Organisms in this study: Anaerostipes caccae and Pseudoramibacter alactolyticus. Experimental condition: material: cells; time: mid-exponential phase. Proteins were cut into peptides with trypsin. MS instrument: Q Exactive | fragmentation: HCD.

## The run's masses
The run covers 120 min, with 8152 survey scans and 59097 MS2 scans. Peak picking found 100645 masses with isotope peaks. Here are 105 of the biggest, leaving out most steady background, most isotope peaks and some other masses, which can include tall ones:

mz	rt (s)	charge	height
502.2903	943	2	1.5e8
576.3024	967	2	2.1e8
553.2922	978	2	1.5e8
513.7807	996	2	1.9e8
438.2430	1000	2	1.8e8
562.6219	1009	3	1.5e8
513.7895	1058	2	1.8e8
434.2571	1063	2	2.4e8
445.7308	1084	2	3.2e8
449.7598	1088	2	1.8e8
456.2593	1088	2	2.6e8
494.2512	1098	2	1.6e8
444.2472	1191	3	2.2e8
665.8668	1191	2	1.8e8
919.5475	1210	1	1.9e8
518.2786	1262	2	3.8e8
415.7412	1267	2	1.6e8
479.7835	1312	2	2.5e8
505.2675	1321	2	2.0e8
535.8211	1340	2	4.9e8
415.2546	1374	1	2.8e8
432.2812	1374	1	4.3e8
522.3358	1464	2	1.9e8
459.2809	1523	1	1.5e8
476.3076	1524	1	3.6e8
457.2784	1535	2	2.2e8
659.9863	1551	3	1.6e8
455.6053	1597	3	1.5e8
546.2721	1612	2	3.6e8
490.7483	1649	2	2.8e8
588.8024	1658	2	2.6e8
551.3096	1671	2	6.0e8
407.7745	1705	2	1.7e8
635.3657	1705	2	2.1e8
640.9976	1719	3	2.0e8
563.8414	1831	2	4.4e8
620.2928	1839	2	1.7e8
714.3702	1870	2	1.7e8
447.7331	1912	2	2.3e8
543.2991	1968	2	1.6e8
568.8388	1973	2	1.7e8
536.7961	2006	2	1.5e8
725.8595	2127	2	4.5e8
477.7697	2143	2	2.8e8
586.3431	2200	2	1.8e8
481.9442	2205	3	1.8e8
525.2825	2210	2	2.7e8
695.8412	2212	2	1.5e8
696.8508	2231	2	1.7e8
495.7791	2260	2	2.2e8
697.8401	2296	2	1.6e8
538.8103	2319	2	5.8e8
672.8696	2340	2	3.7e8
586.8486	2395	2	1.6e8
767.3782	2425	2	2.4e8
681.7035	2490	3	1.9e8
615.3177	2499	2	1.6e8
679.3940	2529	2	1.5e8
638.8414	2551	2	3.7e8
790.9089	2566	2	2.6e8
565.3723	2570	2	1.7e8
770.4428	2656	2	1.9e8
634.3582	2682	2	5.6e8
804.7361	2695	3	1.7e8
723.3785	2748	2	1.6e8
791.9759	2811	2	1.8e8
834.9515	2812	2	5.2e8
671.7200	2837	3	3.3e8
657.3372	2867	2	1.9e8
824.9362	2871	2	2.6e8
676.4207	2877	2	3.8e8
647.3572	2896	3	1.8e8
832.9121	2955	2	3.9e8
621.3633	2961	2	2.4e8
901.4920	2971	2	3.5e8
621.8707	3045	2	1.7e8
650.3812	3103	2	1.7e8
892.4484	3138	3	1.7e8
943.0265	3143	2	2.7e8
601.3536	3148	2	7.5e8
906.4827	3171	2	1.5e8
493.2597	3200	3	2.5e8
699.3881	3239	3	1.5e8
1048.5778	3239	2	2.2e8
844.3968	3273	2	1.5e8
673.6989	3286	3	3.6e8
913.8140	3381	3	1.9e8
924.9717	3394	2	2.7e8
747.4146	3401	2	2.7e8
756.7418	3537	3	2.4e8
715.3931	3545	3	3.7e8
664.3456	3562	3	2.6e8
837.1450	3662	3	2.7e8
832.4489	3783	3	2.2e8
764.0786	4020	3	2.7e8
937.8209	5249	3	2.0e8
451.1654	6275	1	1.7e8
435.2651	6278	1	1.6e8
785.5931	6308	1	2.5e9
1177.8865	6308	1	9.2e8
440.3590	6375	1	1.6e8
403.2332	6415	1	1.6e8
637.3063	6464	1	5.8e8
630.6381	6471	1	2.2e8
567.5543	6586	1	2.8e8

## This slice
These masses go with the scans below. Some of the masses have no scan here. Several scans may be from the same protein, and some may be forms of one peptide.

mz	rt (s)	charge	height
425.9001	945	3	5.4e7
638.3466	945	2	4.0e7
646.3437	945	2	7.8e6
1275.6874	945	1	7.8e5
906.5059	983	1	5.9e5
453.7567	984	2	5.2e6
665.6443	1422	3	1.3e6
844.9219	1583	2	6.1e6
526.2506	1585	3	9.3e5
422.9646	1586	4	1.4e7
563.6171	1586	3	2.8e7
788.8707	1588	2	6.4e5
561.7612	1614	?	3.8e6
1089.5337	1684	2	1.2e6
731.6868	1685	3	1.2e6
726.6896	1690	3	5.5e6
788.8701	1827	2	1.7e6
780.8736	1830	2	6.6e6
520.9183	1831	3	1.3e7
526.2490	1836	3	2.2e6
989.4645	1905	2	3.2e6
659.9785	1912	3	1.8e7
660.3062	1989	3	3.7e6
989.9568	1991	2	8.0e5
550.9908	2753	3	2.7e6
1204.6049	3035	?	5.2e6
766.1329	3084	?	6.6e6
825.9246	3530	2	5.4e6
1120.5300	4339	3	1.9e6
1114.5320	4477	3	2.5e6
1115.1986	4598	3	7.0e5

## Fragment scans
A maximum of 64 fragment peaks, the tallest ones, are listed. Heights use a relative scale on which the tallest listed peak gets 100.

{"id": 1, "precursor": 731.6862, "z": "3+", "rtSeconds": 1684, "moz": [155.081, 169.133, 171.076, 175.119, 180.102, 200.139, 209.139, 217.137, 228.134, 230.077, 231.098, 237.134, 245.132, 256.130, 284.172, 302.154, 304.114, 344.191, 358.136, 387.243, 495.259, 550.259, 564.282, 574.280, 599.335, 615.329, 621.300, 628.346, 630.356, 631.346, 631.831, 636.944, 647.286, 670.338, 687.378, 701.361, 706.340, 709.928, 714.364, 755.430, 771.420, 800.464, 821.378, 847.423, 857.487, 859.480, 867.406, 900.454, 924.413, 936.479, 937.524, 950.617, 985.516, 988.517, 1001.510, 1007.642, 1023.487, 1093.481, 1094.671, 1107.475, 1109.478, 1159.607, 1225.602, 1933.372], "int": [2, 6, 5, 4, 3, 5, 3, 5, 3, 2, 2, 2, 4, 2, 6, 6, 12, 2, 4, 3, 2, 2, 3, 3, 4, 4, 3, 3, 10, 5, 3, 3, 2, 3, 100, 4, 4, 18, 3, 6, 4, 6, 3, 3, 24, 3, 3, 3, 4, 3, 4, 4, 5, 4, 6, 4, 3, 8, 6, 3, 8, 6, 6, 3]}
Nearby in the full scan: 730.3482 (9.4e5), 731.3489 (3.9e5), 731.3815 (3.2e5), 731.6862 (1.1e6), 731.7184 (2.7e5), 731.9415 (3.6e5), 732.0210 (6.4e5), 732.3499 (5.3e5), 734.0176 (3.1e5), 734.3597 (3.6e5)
Peptide candidates:
#1 AKVNC[+57.0215]YGANDVTEGVAIM[+15.9949]HK, probability 90%
Fragment matches: b2 at 200.139, y2 at 284.172, y5 at 615.329, y7 at 771.420, y8 at 900.454, y9 at 1001.510, b10 at 1093.481

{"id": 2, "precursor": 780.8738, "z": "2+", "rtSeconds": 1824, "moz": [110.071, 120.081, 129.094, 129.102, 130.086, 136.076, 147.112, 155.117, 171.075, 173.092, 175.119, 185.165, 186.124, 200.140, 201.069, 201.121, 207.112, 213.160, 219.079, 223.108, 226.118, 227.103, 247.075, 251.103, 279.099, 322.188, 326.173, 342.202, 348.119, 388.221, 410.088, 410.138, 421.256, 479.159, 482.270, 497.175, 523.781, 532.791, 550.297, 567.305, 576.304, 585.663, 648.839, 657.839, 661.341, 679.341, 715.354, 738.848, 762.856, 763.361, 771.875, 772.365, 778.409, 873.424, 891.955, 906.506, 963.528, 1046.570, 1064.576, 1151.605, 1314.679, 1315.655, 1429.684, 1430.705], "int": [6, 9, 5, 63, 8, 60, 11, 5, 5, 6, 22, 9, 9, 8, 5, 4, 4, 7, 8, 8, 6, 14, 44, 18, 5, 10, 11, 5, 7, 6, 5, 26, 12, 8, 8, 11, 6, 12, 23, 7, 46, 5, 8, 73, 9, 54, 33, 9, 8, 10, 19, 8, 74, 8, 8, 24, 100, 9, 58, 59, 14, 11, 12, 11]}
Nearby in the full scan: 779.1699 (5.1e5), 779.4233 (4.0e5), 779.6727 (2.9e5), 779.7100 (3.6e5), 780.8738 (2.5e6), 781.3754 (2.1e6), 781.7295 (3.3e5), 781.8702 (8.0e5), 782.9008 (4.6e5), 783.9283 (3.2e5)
Peptide candidates:
#1 MDYSTGKVEEVFR, probability 99%
Fragment matches: imm F at 120.081, imm Y at 136.076, y1 at 175.119, int GK at 186.124, a2 at 219.079, int YS-CO at 223.108, b2 at 247.075, int YS at 251.103, int DY at 279.099, y2 at 322.188, b3 at 410.138, y3 at 421.256, b4-H2O at 479.159, y8++ at 482.270, b4 at 497.175, y9-H2O++ at 523.781, y9++ at 532.791, y4 at 550.297, y10-H2O++ at 567.305, y10++ at 576.304, y11-H2O++ at 648.839, y11++ at 657.839, y5 at 679.341, y12++ at 715.354, precursor-H2O++ at 771.875, precursor-NH3++ at 772.365, y6 at 778.409, y7 at 906.506, y8 at 963.528, y9-H2O at 1046.570, y9 at 1064.576, y10 at 1151.605, y11 at 1314.679, y12 at 1429.684

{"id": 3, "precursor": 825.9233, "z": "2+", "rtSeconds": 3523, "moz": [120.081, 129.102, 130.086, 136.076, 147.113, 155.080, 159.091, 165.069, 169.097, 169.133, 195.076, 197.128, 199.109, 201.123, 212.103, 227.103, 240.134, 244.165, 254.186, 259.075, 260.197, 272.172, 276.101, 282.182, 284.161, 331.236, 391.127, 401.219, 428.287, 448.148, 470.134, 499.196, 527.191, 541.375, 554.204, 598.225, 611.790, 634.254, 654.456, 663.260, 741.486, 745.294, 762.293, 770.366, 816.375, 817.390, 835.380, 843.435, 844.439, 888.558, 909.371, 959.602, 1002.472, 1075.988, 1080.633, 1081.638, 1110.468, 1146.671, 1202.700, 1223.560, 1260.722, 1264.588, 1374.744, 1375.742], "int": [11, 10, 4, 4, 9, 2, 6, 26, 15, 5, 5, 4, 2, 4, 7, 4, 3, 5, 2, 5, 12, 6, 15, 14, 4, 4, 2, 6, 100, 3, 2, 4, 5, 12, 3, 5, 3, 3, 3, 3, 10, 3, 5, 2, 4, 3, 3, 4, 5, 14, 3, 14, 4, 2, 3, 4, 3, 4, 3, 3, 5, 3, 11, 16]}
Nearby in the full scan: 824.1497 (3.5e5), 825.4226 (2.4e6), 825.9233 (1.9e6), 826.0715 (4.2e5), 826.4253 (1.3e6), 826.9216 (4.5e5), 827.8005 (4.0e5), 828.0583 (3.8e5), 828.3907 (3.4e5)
Peptide candidates:
#1 M[+15.9949]QAPSFC[+57.0215]TALVPALK at M+1, probability 55%
Fragment matches: imm F at 120.081, y1-H2O at 129.102, y1-NH3 at 130.086, y1 at 147.113, b2-CH4SO at 212.103, b2-NH3 at 259.075, y2 at 260.197, b2 at 276.101, int PAL at 282.182, y3 at 331.236, y4 at 428.287, y13 at 1374.744, y13 isotope at 1375.742

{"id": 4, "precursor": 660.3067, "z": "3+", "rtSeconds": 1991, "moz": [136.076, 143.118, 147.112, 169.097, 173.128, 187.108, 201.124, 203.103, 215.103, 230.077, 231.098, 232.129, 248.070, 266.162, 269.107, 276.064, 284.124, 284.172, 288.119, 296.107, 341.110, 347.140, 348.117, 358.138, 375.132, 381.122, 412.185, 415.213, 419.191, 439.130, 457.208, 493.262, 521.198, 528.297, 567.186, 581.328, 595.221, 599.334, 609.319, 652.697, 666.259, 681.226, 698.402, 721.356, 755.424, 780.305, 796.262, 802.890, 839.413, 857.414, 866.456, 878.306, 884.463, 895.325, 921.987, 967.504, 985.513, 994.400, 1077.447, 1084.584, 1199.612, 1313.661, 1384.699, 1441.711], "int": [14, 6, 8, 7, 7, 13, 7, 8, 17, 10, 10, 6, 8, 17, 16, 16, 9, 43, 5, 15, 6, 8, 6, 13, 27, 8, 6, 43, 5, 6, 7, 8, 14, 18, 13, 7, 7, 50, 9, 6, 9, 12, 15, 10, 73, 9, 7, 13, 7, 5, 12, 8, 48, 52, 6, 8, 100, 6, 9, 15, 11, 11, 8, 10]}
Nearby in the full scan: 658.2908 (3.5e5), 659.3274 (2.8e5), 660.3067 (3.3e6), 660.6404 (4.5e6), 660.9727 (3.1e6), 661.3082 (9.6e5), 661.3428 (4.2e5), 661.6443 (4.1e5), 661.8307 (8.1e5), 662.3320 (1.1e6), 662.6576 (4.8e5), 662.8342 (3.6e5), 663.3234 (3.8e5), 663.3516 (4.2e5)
Peptide candidates:
#1 VN[+0.9840]C[+57.0215]YGANDVTEGVAIMHK, probability 98%
Fragment matches: imm Y at 136.076, y1 at 147.112, int VT-CO at 173.128, a2 at 187.108, int VT at 201.124, int TE-CO at 203.103, b2 at 215.103, int ND at 230.077, int TE at 231.098, int N[+0.9840]C[+57.0215]-CO at 248.070, y2-H2O at 266.162, int MH at 269.107, int N[+0.9840]C[+57.0215] at 276.064, y2 at 284.172, int TEG at 288.119, a3 at 347.140, int GAND at 358.138, b3 at 375.132, int C[+57.0215]YG at 381.122, y3 at 415.213, int N[+0.9840]C[+57.0215]Y at 439.130, y9++ at 493.262, y4 at 528.297, b5 at 595.221, y5 at 599.334, b6 at 666.259, y6 at 698.402, y14++ at 721.356, y7 at 755.424, b7 at 780.305, y15++ at 802.890, y8-H2O at 866.456, b8-NH3 at 878.306, y8 at 884.463, b8 at 895.325, y9-H2O at 967.504, y9 at 985.513, b9 at 994.400, y10 at 1084.584, y11 at 1199.612, y12 at 1313.661, y13 at 1384.699, y14 at 1441.711

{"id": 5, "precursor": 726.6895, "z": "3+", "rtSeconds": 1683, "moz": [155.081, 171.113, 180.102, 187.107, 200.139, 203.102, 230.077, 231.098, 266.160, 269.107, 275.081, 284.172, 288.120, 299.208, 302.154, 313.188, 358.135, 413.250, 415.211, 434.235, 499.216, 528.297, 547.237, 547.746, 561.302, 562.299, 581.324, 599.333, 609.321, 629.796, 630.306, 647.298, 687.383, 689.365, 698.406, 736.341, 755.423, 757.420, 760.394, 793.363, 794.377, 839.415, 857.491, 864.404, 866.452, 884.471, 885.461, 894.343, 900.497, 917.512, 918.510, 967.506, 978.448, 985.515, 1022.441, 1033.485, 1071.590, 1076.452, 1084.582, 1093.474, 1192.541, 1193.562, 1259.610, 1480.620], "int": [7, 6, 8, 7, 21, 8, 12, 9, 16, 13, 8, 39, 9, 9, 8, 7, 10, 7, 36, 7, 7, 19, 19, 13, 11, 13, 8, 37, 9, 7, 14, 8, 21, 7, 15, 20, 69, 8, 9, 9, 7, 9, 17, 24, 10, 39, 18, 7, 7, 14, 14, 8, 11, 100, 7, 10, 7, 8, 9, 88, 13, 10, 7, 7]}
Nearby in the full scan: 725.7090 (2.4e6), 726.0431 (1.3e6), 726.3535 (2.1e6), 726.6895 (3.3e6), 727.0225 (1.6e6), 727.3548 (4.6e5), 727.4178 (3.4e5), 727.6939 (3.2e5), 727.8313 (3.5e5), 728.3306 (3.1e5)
Peptide candidates:
#1 AKVNC[+57.0215]YGANDVTEGVAIMHK at M+1, probability 99%
Fragment matches: int VA at 171.113, b2 at 200.139, int TE-CO at 203.102, int ND at 230.077, int TE at 231.098, y2-H2O at 266.160, int MH at 269.107, int NC[+57.0215] at 275.081, y2 at 284.172, int TEG at 288.120, b3 at 299.208, int GAND at 358.135, b4 at 413.250, y3 at 415.211, y4 at 528.297, b10++ at 547.237, y5 at 599.333, b12++ at 647.298, y6 at 698.406, b6 at 736.341, y7 at 755.423, b7 at 793.363, y15-NH3++ at 794.377, b8 at 864.404, y8-H2O at 866.452, y8 at 884.471, y9-H2O at 967.506, b9 at 978.448, y9 at 985.515, b10-NH3 at 1076.452, y10 at 1084.582, b10 at 1093.474, b11 at 1192.541

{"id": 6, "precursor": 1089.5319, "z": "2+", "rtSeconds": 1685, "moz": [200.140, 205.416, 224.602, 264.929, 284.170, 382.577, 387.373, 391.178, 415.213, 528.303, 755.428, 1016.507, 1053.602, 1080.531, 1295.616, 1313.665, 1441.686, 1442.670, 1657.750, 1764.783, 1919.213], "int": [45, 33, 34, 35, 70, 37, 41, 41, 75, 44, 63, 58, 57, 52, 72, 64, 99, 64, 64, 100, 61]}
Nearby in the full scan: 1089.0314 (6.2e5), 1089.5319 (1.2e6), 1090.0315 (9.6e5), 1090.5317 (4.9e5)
Peptide candidates:
#1 AKVNC[+57.0215]YGANDVTEGVAIMHK at M+1, probability 90%
Fragment matches: b2 at 200.140, y2 at 284.170, y3 at 415.213, y4 at 528.303, y7 at 755.428, precursor-NH3++ at 1080.531, y12-H2O at 1295.616, y12 at 1313.665, y14 at 1441.686, y16 at 1764.783

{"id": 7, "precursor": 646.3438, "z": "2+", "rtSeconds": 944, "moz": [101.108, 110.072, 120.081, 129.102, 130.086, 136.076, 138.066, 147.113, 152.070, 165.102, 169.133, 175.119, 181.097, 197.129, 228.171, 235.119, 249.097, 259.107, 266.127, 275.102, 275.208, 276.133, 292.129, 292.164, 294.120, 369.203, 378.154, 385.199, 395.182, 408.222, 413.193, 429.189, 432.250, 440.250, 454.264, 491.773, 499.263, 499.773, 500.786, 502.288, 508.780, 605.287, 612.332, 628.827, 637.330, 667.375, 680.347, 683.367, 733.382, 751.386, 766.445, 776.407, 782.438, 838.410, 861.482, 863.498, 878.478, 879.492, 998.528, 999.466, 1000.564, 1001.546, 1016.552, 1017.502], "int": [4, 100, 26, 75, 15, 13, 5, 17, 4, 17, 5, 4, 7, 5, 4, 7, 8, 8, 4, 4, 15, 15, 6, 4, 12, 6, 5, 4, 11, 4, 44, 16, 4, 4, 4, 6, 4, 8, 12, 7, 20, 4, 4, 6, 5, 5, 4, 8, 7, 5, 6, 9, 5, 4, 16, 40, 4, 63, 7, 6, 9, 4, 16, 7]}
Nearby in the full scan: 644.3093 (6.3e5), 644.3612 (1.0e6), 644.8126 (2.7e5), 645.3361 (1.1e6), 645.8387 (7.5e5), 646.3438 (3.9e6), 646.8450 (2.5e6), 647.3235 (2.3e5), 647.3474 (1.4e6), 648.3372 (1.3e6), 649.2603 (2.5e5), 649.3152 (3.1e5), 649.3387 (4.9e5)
Peptide candidates: no reliable match

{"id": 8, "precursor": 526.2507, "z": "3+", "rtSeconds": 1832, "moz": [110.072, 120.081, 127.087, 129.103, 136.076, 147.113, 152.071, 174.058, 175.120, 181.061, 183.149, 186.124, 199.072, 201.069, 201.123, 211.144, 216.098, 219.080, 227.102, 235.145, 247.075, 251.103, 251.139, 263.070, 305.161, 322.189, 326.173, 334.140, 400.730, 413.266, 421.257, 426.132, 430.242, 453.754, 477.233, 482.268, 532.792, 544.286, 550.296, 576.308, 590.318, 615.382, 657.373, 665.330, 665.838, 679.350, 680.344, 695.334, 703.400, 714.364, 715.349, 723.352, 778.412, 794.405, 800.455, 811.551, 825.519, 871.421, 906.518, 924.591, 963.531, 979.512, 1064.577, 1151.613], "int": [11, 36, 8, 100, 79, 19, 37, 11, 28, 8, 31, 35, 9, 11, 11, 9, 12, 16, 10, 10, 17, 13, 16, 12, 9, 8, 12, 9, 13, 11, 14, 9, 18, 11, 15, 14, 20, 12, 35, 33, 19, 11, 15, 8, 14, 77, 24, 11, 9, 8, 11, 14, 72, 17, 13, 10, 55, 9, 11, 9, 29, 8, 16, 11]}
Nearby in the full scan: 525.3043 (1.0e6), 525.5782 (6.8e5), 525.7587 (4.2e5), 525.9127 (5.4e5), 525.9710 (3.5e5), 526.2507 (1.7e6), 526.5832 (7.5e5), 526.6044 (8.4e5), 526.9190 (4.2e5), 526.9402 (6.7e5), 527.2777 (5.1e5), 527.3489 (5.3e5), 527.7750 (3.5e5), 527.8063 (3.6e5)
Relative to scan 2, this peptide measures about 16.00 Da heavier. Shared peaks include that scan's y7, y8, y8++, y9, y9++, y10, y10++ and y12++. Moved by the same mass: that scan's b2 to 263.070, b3 to 426.132.
Peptide candidates:
#1 M[+15.9949]DYSTGKVEEVFR, probability 99%
Fragment matches: imm F at 120.081, imm Y at 136.076, y1 at 175.120, int GK at 186.124, b2-CH4SO at 199.072, int YS at 251.103, b2 at 263.070, y2-NH3 at 305.161, y2 at 322.189, y3 at 421.257, b3 at 426.132, y7++ at 453.754, y8++ at 482.268, y9++ at 532.792, y4 at 550.296, y10++ at 576.308, y5 at 679.350, y12++ at 715.349, y6 at 778.412, y7 at 906.518, y8 at 963.531, y9 at 1064.577, y10 at 1151.613

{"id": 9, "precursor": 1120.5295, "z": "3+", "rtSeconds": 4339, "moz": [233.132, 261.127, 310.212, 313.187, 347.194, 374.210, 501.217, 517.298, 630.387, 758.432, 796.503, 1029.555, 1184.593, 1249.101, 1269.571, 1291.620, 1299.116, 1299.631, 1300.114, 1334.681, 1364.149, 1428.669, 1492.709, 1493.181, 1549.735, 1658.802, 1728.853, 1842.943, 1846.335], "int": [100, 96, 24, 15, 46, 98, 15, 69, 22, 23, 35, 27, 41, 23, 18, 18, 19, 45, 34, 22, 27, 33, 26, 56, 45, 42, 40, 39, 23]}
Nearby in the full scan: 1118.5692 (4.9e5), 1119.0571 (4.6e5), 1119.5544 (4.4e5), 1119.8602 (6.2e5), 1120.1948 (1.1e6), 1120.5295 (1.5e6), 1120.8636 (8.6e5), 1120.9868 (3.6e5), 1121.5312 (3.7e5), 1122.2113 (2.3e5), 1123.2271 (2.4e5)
Peptide candidates:
#1 M[+15.9949]LLEEETEC[+57.0215]FAFLAGHESFAAAEGAIGIAEK at M+2, probability 90%
Fragment matches: a2 at 233.132, b2 at 261.127, b3-CH4SO at 310.212, y3 at 347.194, b3 at 374.210, int LEEE at 501.217, y5 at 517.298, y6 at 630.387, y8 at 758.432, y11 at 1029.555, y25++ at 1299.116, y14 at 1334.681, y18 at 1728.853

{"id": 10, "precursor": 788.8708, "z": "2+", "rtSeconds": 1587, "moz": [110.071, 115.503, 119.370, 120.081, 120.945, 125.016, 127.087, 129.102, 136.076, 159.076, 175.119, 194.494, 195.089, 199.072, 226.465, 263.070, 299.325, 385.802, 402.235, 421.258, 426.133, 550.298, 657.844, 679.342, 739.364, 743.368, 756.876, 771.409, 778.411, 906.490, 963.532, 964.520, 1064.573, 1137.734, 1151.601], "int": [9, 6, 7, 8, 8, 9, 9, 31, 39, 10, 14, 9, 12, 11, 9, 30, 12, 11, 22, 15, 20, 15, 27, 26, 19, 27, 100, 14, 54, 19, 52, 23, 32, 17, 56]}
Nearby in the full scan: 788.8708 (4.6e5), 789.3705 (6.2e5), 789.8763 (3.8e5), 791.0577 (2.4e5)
The same neutral mass as scan 8, in a different charge state, but 4 min earlier. Shared peaks include that scan's y1, y3, y4, y5, y6, y8, y9 and y10.
Peptide candidates:
#1 M[+15.9949]DYSTGKVEEVFR, probability 99%
Fragment matches: imm F at 120.081, imm Y at 136.076, int TG at 159.076, y1 at 175.119, b2-CH4SO at 199.072, b2 at 263.070, y3 at 421.258, b3 at 426.133, y4 at 550.298, y11++ at 657.844, y5 at 679.342, precursor-CH4SO++ at 756.876, y6 at 778.411, y8 at 963.532, y9 at 1064.573, y10 at 1151.601

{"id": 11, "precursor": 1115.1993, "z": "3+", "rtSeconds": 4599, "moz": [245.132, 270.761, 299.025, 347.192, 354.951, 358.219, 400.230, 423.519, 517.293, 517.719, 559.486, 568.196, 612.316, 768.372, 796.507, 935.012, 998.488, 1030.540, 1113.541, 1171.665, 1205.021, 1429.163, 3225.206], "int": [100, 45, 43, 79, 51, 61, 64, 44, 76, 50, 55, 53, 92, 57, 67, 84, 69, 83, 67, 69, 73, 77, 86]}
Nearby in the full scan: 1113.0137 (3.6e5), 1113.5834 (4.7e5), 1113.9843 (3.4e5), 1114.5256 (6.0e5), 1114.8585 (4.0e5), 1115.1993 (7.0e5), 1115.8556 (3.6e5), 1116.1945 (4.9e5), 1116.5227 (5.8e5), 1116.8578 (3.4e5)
Peptide candidates:
#1 MLLEEETEC[+57.0215]FAFLAGHESFAAAEGAIGIAEK at M+2, probability 60%
Fragment matches: b2 at 245.132, y3 at 347.192, b3 at 358.219, y5 at 517.293, y21++ at 1030.540

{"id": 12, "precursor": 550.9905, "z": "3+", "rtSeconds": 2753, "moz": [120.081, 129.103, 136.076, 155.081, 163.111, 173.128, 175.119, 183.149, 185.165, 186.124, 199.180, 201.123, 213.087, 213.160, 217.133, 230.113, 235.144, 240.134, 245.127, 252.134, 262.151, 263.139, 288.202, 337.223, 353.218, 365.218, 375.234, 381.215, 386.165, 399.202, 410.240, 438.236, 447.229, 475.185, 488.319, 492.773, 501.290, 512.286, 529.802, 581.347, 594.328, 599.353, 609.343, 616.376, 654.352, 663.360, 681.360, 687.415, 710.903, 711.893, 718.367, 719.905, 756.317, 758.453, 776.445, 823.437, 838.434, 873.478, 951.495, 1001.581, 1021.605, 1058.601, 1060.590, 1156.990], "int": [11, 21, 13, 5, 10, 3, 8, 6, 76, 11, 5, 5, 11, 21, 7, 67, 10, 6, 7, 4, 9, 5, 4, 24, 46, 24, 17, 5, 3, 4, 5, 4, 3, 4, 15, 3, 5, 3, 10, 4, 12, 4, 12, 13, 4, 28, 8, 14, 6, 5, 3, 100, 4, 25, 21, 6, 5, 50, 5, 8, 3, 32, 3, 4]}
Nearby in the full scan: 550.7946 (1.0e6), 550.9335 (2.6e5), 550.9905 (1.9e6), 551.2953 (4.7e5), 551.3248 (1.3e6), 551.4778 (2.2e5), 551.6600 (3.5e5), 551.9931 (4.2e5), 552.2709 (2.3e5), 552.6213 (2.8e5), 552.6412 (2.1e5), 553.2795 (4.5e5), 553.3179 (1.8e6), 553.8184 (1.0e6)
Peptide candidates:
#1 VILN[-17.0265]GLGKDAAQIISR, probability 70%
Fragment matches: int IS-CO at 173.128, y1 at 175.119, a2 at 185.165, int GK at 186.124, int IS at 201.123, b2 at 213.160, y2-NH3 at 245.127, y2 at 262.151, y3 at 375.234, int ILN[-17.0265]G at 381.215, int DAAQ at 386.165, y4 at 488.319, y9-NH3++ at 492.773, y9++ at 501.290, y10++ at 529.802, y5-NH3 at 599.353, y5 at 616.376, y13-H2O++ at 654.352, y13++ at 663.360, y6 at 687.415, y14-H2O++ at 710.903, y14++ at 719.905, y7 at 758.453, y15++ at 776.445, y8 at 873.478, y9 at 1001.581, y10 at 1058.601

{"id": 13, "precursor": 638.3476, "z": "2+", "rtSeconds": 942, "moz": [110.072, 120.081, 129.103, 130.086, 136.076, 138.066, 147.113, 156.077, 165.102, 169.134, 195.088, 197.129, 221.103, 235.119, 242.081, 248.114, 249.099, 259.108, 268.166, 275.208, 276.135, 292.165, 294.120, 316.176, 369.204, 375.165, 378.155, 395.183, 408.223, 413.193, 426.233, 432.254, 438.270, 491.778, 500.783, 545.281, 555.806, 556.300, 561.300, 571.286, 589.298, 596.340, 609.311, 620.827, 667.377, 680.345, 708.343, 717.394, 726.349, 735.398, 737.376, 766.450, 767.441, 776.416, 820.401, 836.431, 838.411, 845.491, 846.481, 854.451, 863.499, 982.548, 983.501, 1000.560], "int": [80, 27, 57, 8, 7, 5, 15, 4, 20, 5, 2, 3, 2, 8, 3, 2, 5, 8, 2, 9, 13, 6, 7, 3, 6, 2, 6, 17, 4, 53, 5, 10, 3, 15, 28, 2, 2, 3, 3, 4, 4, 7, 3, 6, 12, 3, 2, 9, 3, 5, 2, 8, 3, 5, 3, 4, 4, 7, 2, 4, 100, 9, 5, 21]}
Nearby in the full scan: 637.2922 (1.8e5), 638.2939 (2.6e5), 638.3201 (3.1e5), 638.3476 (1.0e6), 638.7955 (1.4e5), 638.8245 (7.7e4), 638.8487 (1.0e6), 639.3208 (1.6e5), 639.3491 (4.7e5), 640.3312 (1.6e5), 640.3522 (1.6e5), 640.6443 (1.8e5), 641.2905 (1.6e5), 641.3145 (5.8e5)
Peptide candidates:
#1 FQHPVAGTYKK, probability 99%
Fragment matches: imm H at 110.072, imm F at 120.081, y1-H2O at 129.103, y1-NH3 at 130.086, imm Y at 136.076, y1 at 147.113, int PV-CO at 169.134, int PV at 197.129, int HP at 235.119, b2-NH3 at 259.108, int PVA at 268.166, y2 at 275.208, b2 at 276.135, int YK at 292.165, b3-H2O at 395.183, b3 at 413.193, int PVAGT at 426.233, y8++ at 432.254, y3 at 438.270, y9-H2O++ at 491.778, y9++ at 500.783, y10-H2O++ at 555.806, y10-NH3++ at 556.300, int PVAGTY at 589.298, y5 at 596.340, b5 at 609.311, y6 at 667.377, b6 at 680.345, b7 at 737.376, y7 at 766.450, b8-H2O at 820.401, b8 at 838.411, y8-H2O at 845.491, y8-NH3 at 846.481, y8 at 863.499, y9-H2O at 982.548, y9 at 1000.560

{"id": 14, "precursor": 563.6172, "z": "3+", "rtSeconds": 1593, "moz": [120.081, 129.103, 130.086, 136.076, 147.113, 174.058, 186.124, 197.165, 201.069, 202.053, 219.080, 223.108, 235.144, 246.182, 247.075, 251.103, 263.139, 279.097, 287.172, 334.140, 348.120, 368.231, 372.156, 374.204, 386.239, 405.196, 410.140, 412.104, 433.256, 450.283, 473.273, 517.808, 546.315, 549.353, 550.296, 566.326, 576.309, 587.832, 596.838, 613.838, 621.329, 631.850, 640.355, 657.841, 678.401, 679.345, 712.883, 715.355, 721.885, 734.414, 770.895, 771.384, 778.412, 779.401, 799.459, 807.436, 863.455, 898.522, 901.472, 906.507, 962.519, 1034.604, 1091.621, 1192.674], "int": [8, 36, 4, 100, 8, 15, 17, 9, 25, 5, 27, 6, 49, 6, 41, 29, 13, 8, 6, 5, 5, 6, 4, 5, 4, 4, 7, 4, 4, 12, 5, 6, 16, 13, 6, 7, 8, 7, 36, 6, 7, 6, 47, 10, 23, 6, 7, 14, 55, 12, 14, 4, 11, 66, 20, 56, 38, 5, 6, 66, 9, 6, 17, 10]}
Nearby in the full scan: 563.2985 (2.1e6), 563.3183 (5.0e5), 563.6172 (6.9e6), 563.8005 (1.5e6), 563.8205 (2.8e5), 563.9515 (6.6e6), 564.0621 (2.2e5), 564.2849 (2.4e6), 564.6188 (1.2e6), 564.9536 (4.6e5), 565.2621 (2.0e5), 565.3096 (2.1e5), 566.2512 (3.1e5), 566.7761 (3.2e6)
Relative to scan 2, this peptide measures about 128.10 Da heavier. Shared peaks include that scan's b2 and b3. Shifted by that mass: scan 2's y2 to 450.283 (y3 here), y3 to 549.353 (y4 here), y4 to 678.401 (y5 here), y5 to 807.436 (y6 here), y6 to 906.507 (y7 here).
Peptide candidates:
#1 MDYSTGKVEEVFRK, probability 99%
Fragment matches: imm F at 120.081, y1-H2O at 129.103, y1-NH3 at 130.086, imm Y at 136.076, y1 at 147.113, int GK at 186.124, a2 at 219.080, int YS-CO at 223.108, b2 at 247.075, int YS at 251.103, int DY at 279.097, int TGK at 287.172, int STGK at 374.204, int TGKV at 386.239, b3 at 410.140, y3-NH3 at 433.256, y3 at 450.283, y8++ at 517.808, y9++ at 546.315, y4 at 549.353, y10-H2O++ at 587.832, y10++ at 596.838, y11-NH3++ at 631.850, y11++ at 640.355, y5 at 678.401, y12-H2O++ at 712.883, y12++ at 721.885, y13-NH3++ at 770.895, y13++ at 779.401, y6 at 807.436, y7 at 906.507, y8 at 1034.604, y9 at 1091.621, y10 at 1192.674

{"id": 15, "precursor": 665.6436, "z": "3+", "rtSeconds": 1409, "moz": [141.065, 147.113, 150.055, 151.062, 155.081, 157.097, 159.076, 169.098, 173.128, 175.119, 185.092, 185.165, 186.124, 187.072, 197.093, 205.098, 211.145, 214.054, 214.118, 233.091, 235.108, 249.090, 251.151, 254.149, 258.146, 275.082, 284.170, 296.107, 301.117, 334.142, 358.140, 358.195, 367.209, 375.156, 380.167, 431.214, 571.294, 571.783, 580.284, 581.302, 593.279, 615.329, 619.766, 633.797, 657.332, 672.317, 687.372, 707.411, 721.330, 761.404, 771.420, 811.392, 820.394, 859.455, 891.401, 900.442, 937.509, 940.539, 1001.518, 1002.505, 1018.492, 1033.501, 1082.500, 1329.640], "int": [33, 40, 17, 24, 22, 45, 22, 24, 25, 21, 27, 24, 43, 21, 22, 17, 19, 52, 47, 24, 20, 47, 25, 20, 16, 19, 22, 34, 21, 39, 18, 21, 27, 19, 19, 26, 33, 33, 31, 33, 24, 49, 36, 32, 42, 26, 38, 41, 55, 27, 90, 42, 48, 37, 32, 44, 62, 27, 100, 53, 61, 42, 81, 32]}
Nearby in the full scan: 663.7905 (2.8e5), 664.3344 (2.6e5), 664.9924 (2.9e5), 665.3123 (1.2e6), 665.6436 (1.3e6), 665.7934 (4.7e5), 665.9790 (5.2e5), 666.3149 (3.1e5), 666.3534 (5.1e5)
Peptide candidates:
#1 VNC[+57.0215]YGANDVTEGVAIM[+15.9949]HK at M+1, probability 85%
#2 VNC[+57.0215]YGAN[+0.9840]DVTEGVAIM[+15.9949]HK, probability 5%
Either deamidation, or the instrument picked a heavier isotope.
Fragment matches, assuming the first: y1 at 147.113, a2 at 186.124, b2-NH3 at 197.093, b2 at 214.118, y2 at 284.170, int AND at 301.117, y3-CH4SO at 367.209, y3 at 431.214, y5 at 615.329, y7 at 771.420, y9-CH4SO at 937.509, y9 at 1001.518, y12 at 1329.640

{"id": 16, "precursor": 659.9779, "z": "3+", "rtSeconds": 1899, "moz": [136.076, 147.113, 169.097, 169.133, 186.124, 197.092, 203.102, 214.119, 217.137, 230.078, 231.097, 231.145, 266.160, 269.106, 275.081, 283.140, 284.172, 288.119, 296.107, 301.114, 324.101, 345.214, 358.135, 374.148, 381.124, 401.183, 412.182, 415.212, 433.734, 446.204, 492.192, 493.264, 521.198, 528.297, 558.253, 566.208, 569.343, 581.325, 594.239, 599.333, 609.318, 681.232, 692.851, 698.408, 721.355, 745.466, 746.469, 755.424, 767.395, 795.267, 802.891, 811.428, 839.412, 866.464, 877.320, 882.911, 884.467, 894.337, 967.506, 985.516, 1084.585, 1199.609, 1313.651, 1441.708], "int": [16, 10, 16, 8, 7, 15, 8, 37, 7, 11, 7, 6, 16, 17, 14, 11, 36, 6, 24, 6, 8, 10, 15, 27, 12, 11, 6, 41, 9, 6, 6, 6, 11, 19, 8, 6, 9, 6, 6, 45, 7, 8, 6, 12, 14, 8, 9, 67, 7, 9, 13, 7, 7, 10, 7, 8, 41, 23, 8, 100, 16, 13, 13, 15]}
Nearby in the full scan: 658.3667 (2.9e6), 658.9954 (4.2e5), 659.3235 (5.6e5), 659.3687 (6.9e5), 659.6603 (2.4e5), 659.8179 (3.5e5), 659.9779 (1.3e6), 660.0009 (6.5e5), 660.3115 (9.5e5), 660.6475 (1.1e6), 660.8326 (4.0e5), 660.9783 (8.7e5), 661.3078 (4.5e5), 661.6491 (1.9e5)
Against scan 4, the neutral mass is about 0.99 Da lighter. Shared peaks include that scan's y9, y9++, y10, y11, y12, y14, y14++ and y15++. Shifted by that mass: scan 4's b2 to 214.119, b3 to 374.148, b5 to 594.239, b8 to 894.337.
Peptide candidates:
#1 VNC[+57.0215]YGANDVTEGVAIMHK, probability 99%
Fragment matches: imm Y at 136.076, y1 at 147.113, a2 at 186.124, b2-NH3 at 197.092, int TE-CO at 203.102, b2 at 214.119, int ND at 230.078, int TE at 231.097, y2-H2O at 266.160, int MH at 269.106, int NC[+57.0215] at 275.081, y2 at 284.172, int TEG at 288.119, int C[+57.0215]Y-CO at 296.107, int AND at 301.114, int C[+57.0215]Y at 324.101, int GAND at 358.135, b3 at 374.148, int C[+57.0215]YG at 381.124, y3 at 415.212, y8-H2O++ at 433.734, y9++ at 493.264, y4 at 528.297, b5 at 594.239, y5 at 599.333, y13++ at 692.851, y6 at 698.408, y14++ at 721.355, y7 at 755.424, y15++ at 802.891, y8-H2O at 866.464, b8-NH3 at 877.320, y16++ at 882.911, y8 at 884.467, b8 at 894.337, y9-H2O at 967.506, y9 at 985.516, y10 at 1084.585, y11 at 1199.609, y12 at 1313.651, y14 at 1441.708

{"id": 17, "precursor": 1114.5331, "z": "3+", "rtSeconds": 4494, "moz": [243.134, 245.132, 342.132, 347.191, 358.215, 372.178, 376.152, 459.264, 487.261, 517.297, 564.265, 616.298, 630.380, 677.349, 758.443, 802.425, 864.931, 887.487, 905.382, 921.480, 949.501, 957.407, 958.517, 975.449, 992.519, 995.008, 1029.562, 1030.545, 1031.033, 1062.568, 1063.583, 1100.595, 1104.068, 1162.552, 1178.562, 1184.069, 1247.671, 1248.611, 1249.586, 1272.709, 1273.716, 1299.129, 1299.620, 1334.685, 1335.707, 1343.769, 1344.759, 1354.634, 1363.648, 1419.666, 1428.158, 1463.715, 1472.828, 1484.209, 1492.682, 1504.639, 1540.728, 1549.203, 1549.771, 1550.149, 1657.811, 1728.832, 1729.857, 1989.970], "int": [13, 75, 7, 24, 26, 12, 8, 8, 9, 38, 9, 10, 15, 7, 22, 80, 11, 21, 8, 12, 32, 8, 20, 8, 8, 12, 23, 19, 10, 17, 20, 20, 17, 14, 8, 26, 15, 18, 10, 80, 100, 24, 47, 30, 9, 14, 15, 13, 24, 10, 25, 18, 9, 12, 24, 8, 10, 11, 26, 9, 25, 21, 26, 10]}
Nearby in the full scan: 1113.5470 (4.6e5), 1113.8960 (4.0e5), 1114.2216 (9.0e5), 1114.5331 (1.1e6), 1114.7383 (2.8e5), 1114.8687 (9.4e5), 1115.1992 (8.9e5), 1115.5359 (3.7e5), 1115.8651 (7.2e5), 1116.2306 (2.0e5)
Peptide candidates:
#1 MLLEEETEC[+57.0215]FAFLAGHESFAAAEGAIGIAEK, probability 99%
Fragment matches: int LE at 243.134, b2 at 245.132, y3 at 347.191, b3 at 358.215, int LEE at 372.178, a4 at 459.264, b4 at 487.261, y5 at 517.297, b5 at 616.298, y6 at 630.380, y8 at 758.443, y18++ at 864.931, y9 at 887.487, y19++ at 921.480, b8-H2O at 957.407, y10 at 958.517, b8 at 975.449, y20++ at 995.008, y11 at 1029.562, y21++ at 1030.545, y12 at 1100.595, y22++ at 1104.068, y23++ at 1184.069, y13 at 1247.671, y24++ at 1248.611, y25++ at 1299.129, y25++ isotope at 1299.620, y14 at 1334.685, y26-H2O++ at 1354.634, y26++ at 1363.648, y27-NH3++ at 1419.666, y27++ at 1428.158, y15 at 1463.715, y28++ at 1492.682, y29-NH3++ at 1540.728, y29++ at 1549.203, y17 at 1657.811, y18 at 1728.832

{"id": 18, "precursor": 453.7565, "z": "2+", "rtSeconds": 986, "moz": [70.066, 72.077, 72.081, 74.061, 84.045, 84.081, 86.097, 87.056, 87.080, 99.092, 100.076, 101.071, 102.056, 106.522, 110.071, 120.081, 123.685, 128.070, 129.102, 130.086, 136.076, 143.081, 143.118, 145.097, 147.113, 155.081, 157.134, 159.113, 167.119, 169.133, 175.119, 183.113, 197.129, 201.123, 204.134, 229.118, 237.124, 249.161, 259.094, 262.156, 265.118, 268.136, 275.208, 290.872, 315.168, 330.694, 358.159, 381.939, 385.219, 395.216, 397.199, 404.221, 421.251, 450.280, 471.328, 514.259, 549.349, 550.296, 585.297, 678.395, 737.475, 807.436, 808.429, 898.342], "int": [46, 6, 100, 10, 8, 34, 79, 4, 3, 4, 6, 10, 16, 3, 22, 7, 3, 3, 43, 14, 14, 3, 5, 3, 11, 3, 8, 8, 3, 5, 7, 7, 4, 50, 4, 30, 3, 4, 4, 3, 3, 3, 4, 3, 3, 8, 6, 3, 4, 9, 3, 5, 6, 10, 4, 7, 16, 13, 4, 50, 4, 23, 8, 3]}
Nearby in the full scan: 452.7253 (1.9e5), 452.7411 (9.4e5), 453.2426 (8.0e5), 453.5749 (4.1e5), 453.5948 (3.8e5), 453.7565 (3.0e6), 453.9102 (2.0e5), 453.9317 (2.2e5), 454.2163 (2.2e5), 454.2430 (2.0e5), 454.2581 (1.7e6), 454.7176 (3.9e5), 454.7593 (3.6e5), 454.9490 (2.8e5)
Relative to scan 14, this peptide measures about 782.33 Da lighter. Shared peaks include scan 14's y1, y3, y4, y5 and y6.
Peptide candidates:
#1 VEEVFRK, probability 99%
Fragment matches: imm V at 72.081, imm E-H2O at 84.045, imm K-NH3 at 84.081, imm E at 102.056, imm F at 120.081, y1-H2O at 129.102, y1-NH3 at 130.086, y1 at 147.113, a2 at 201.123, b2 at 229.118, int EE at 259.094, y5-H2O++ at 330.694, b3 at 358.159, y6-H2O++ at 395.216, y6++ at 404.221, y3 at 450.280, y4 at 549.349, y5 at 678.395, y6 at 807.436

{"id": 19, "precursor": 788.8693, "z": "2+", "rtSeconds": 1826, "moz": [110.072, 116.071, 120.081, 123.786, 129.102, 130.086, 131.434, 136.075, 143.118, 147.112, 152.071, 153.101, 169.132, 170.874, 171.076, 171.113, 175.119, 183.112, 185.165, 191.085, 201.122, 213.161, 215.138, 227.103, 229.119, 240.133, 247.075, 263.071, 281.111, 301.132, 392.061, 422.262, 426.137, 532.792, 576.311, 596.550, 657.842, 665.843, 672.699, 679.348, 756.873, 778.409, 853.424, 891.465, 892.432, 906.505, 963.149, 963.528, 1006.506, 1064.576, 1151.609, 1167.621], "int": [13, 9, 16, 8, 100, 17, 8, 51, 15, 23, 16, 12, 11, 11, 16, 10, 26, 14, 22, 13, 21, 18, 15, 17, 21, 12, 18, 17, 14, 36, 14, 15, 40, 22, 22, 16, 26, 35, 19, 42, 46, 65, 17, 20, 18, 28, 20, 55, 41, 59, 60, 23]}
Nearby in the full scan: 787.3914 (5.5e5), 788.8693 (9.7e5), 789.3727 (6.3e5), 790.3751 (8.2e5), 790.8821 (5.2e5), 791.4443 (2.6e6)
Same precursor as scan 10, but 4 min later. Recurring here: that scan's b3, y1, y5, y6, y8, y9, y10 and y11++.
Peptide candidates:
#1 M[+15.9949]DYSTGKVEEVFR, probability 99%
Fragment matches: imm F at 120.081, imm Y at 136.075, y1 at 175.119, int VE-CO at 201.122, int VE at 229.119, b2 at 263.071, b3 at 426.137, y9++ at 532.792, y10++ at 576.311, y11++ at 657.842, y5 at 679.348, precursor-CH4SO++ at 756.873, y6 at 778.409, y7 at 906.505, y8 at 963.528, y9 at 1064.576, y10 at 1151.609

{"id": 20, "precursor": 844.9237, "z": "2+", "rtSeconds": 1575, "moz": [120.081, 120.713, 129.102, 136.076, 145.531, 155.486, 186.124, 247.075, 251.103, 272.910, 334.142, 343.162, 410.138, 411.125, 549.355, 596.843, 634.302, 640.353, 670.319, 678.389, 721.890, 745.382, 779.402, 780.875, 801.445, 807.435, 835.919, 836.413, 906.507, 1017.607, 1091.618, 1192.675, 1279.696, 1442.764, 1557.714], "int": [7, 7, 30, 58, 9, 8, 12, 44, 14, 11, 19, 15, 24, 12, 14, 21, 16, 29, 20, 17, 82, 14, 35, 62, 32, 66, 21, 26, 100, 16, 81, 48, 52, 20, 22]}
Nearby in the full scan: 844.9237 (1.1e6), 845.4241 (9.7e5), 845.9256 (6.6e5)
The same neutral mass as scan 14, at another charge and at about the same time. Shared peaks include that scan's y6, y7, y9, y10, y10++, y11++, y12++ and y13++.
Peptide candidates:
#1 MDYSTGKVEEVFRK, probability 99%
Fragment matches: imm F at 120.081, y1-H2O at 129.102, imm Y at 136.076, int GK at 186.124, b2 at 247.075, int YS at 251.103, b3 at 410.138, y4 at 549.355, y10++ at 596.843, y11++ at 640.353, y5 at 678.389, y12++ at 721.890, y13++ at 779.402, y6 at 807.435, precursor-H2O++ at 835.919, precursor-NH3++ at 836.413, y7 at 906.507, y9 at 1091.618, y10 at 1192.675, y11 at 1279.696, y12 at 1442.764

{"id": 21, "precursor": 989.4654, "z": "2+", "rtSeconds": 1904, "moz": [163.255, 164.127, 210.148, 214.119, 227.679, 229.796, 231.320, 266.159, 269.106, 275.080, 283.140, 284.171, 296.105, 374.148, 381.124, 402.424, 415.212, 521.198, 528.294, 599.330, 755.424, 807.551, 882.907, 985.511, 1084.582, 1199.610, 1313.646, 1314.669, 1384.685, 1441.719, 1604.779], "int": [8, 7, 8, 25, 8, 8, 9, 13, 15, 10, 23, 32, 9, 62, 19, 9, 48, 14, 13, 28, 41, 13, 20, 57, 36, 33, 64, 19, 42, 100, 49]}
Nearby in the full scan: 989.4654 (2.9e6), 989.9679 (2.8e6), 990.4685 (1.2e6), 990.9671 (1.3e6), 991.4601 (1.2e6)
Same neutral mass as scan 16, at another charge and at about the same time. Recurring here: that scan's y5, y7, y9, y10, y11, y12, y14 and y16++.
Peptide candidates:
#1 VNC[+57.0215]YGANDVTEGVAIMHK, probability 99%
Fragment matches: b2 at 214.119, y2-H2O at 266.159, int MH at 269.106, int NC[+57.0215] at 275.080, y2 at 284.171, b3 at 374.148, int C[+57.0215]YG at 381.124, y3 at 415.212, y4 at 528.294, y5 at 599.330, y7 at 755.424, y16++ at 882.907, y9 at 985.511, y10 at 1084.582, y11 at 1199.610, y12 at 1313.646, y13 at 1384.685, y14 at 1441.719, y15 at 1604.779

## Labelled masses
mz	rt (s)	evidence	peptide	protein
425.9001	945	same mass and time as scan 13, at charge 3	FQHPVAGTYKK	GGGtGRT protein (B0MCT1)
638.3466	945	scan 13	FQHPVAGTYKK	GGGtGRT protein (B0MCT1)
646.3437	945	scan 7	unassigned	-
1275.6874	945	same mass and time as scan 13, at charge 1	FQHPVAGTYKK	GGGtGRT protein (B0MCT1)
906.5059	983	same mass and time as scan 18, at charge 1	VEEVFRK	GGGtGRT protein (B0MCT1)
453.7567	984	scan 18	VEEVFRK	GGGtGRT protein (B0MCT1)
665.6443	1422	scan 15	VNC[+57.0215]YGANDVTEGVAIM[+15.9949]HK at M+1	GGGtGRT protein (B0MCT1)
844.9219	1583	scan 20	MDYSTGKVEEVFRK	GGGtGRT protein (B0MCT1)
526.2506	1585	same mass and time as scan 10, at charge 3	M[+15.9949]DYSTGKVEEVFR	GGGtGRT protein (B0MCT1)
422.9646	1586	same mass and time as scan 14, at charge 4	MDYSTGKVEEVFRK	GGGtGRT protein (B0MCT1)
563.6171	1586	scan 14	MDYSTGKVEEVFRK	GGGtGRT protein (B0MCT1)
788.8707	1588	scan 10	M[+15.9949]DYSTGKVEEVFR	GGGtGRT protein (B0MCT1)
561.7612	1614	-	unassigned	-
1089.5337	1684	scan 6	AKVNC[+57.0215]YGANDVTEGVAIMHK at M+1	GGGtGRT protein (B0MCT1)
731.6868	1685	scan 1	AKVNC[+57.0215]YGANDVTEGVAIM[+15.9949]HK	GGGtGRT protein (B0MCT1)
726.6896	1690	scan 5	AKVNC[+57.0215]YGANDVTEGVAIMHK at M+1	GGGtGRT protein (B0MCT1)
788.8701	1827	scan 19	M[+15.9949]DYSTGKVEEVFR	GGGtGRT protein (B0MCT1)
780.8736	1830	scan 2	MDYSTGKVEEVFR	GGGtGRT protein (B0MCT1)
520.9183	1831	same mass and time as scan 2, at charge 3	MDYSTGKVEEVFR	GGGtGRT protein (B0MCT1)
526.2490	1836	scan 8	M[+15.9949]DYSTGKVEEVFR	GGGtGRT protein (B0MCT1)
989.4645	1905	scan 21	VNC[+57.0215]YGANDVTEGVAIMHK	GGGtGRT protein (B0MCT1)
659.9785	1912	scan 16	VNC[+57.0215]YGANDVTEGVAIMHK	GGGtGRT protein (B0MCT1)
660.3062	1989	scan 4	VN[+0.9840]C[+57.0215]YGANDVTEGVAIMHK	GGGtGRT protein (B0MCT1)
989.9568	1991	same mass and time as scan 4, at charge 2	VN[+0.9840]C[+57.0215]YGANDVTEGVAIMHK	GGGtGRT protein (B0MCT1)
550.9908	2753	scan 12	VILN[-17.0265]GLGKDAAQIISR (uncertain)	GGGtGRT protein (B0MCT1), if the peptide is right
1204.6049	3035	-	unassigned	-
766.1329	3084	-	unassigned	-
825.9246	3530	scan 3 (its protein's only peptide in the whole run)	M[+15.9949]QAPSFC[+57.0215]TALVPALK at M+1 (uncertain)	PTS system mannose/fructose/sorbose family IID component (B0MCS7), if the peptide is right (rests on one peptide)
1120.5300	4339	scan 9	M[+15.9949]LLEEETEC[+57.0215]FAFLAGHESFAAAEGAIGIAEK at M+2	GGGtGRT protein (B0MCT1)
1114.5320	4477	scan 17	MLLEEETEC[+57.0215]FAFLAGHESFAAAEGAIGIAEK	GGGtGRT protein (B0MCT1)
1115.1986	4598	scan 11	MLLEEETEC[+57.0215]FAFLAGHESFAAAEGAIGIAEK at M+2 (uncertain)	GGGtGRT protein (B0MCT1), if the peptide is right

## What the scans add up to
- Scans 1, 2, 4, 5, 6, 8, 9, 10, 13, 14, 15, 16, 17, 18, 19, 20 and 21: 7 peptides of GGGtGRT protein (ANACAC_01373, B0MCT1, Anaerostipes caccae). These scans cover residues 110-140, 177-190, 198-217 and 234-244 of its 336 residues. Scans 11 and 12 may belong here too.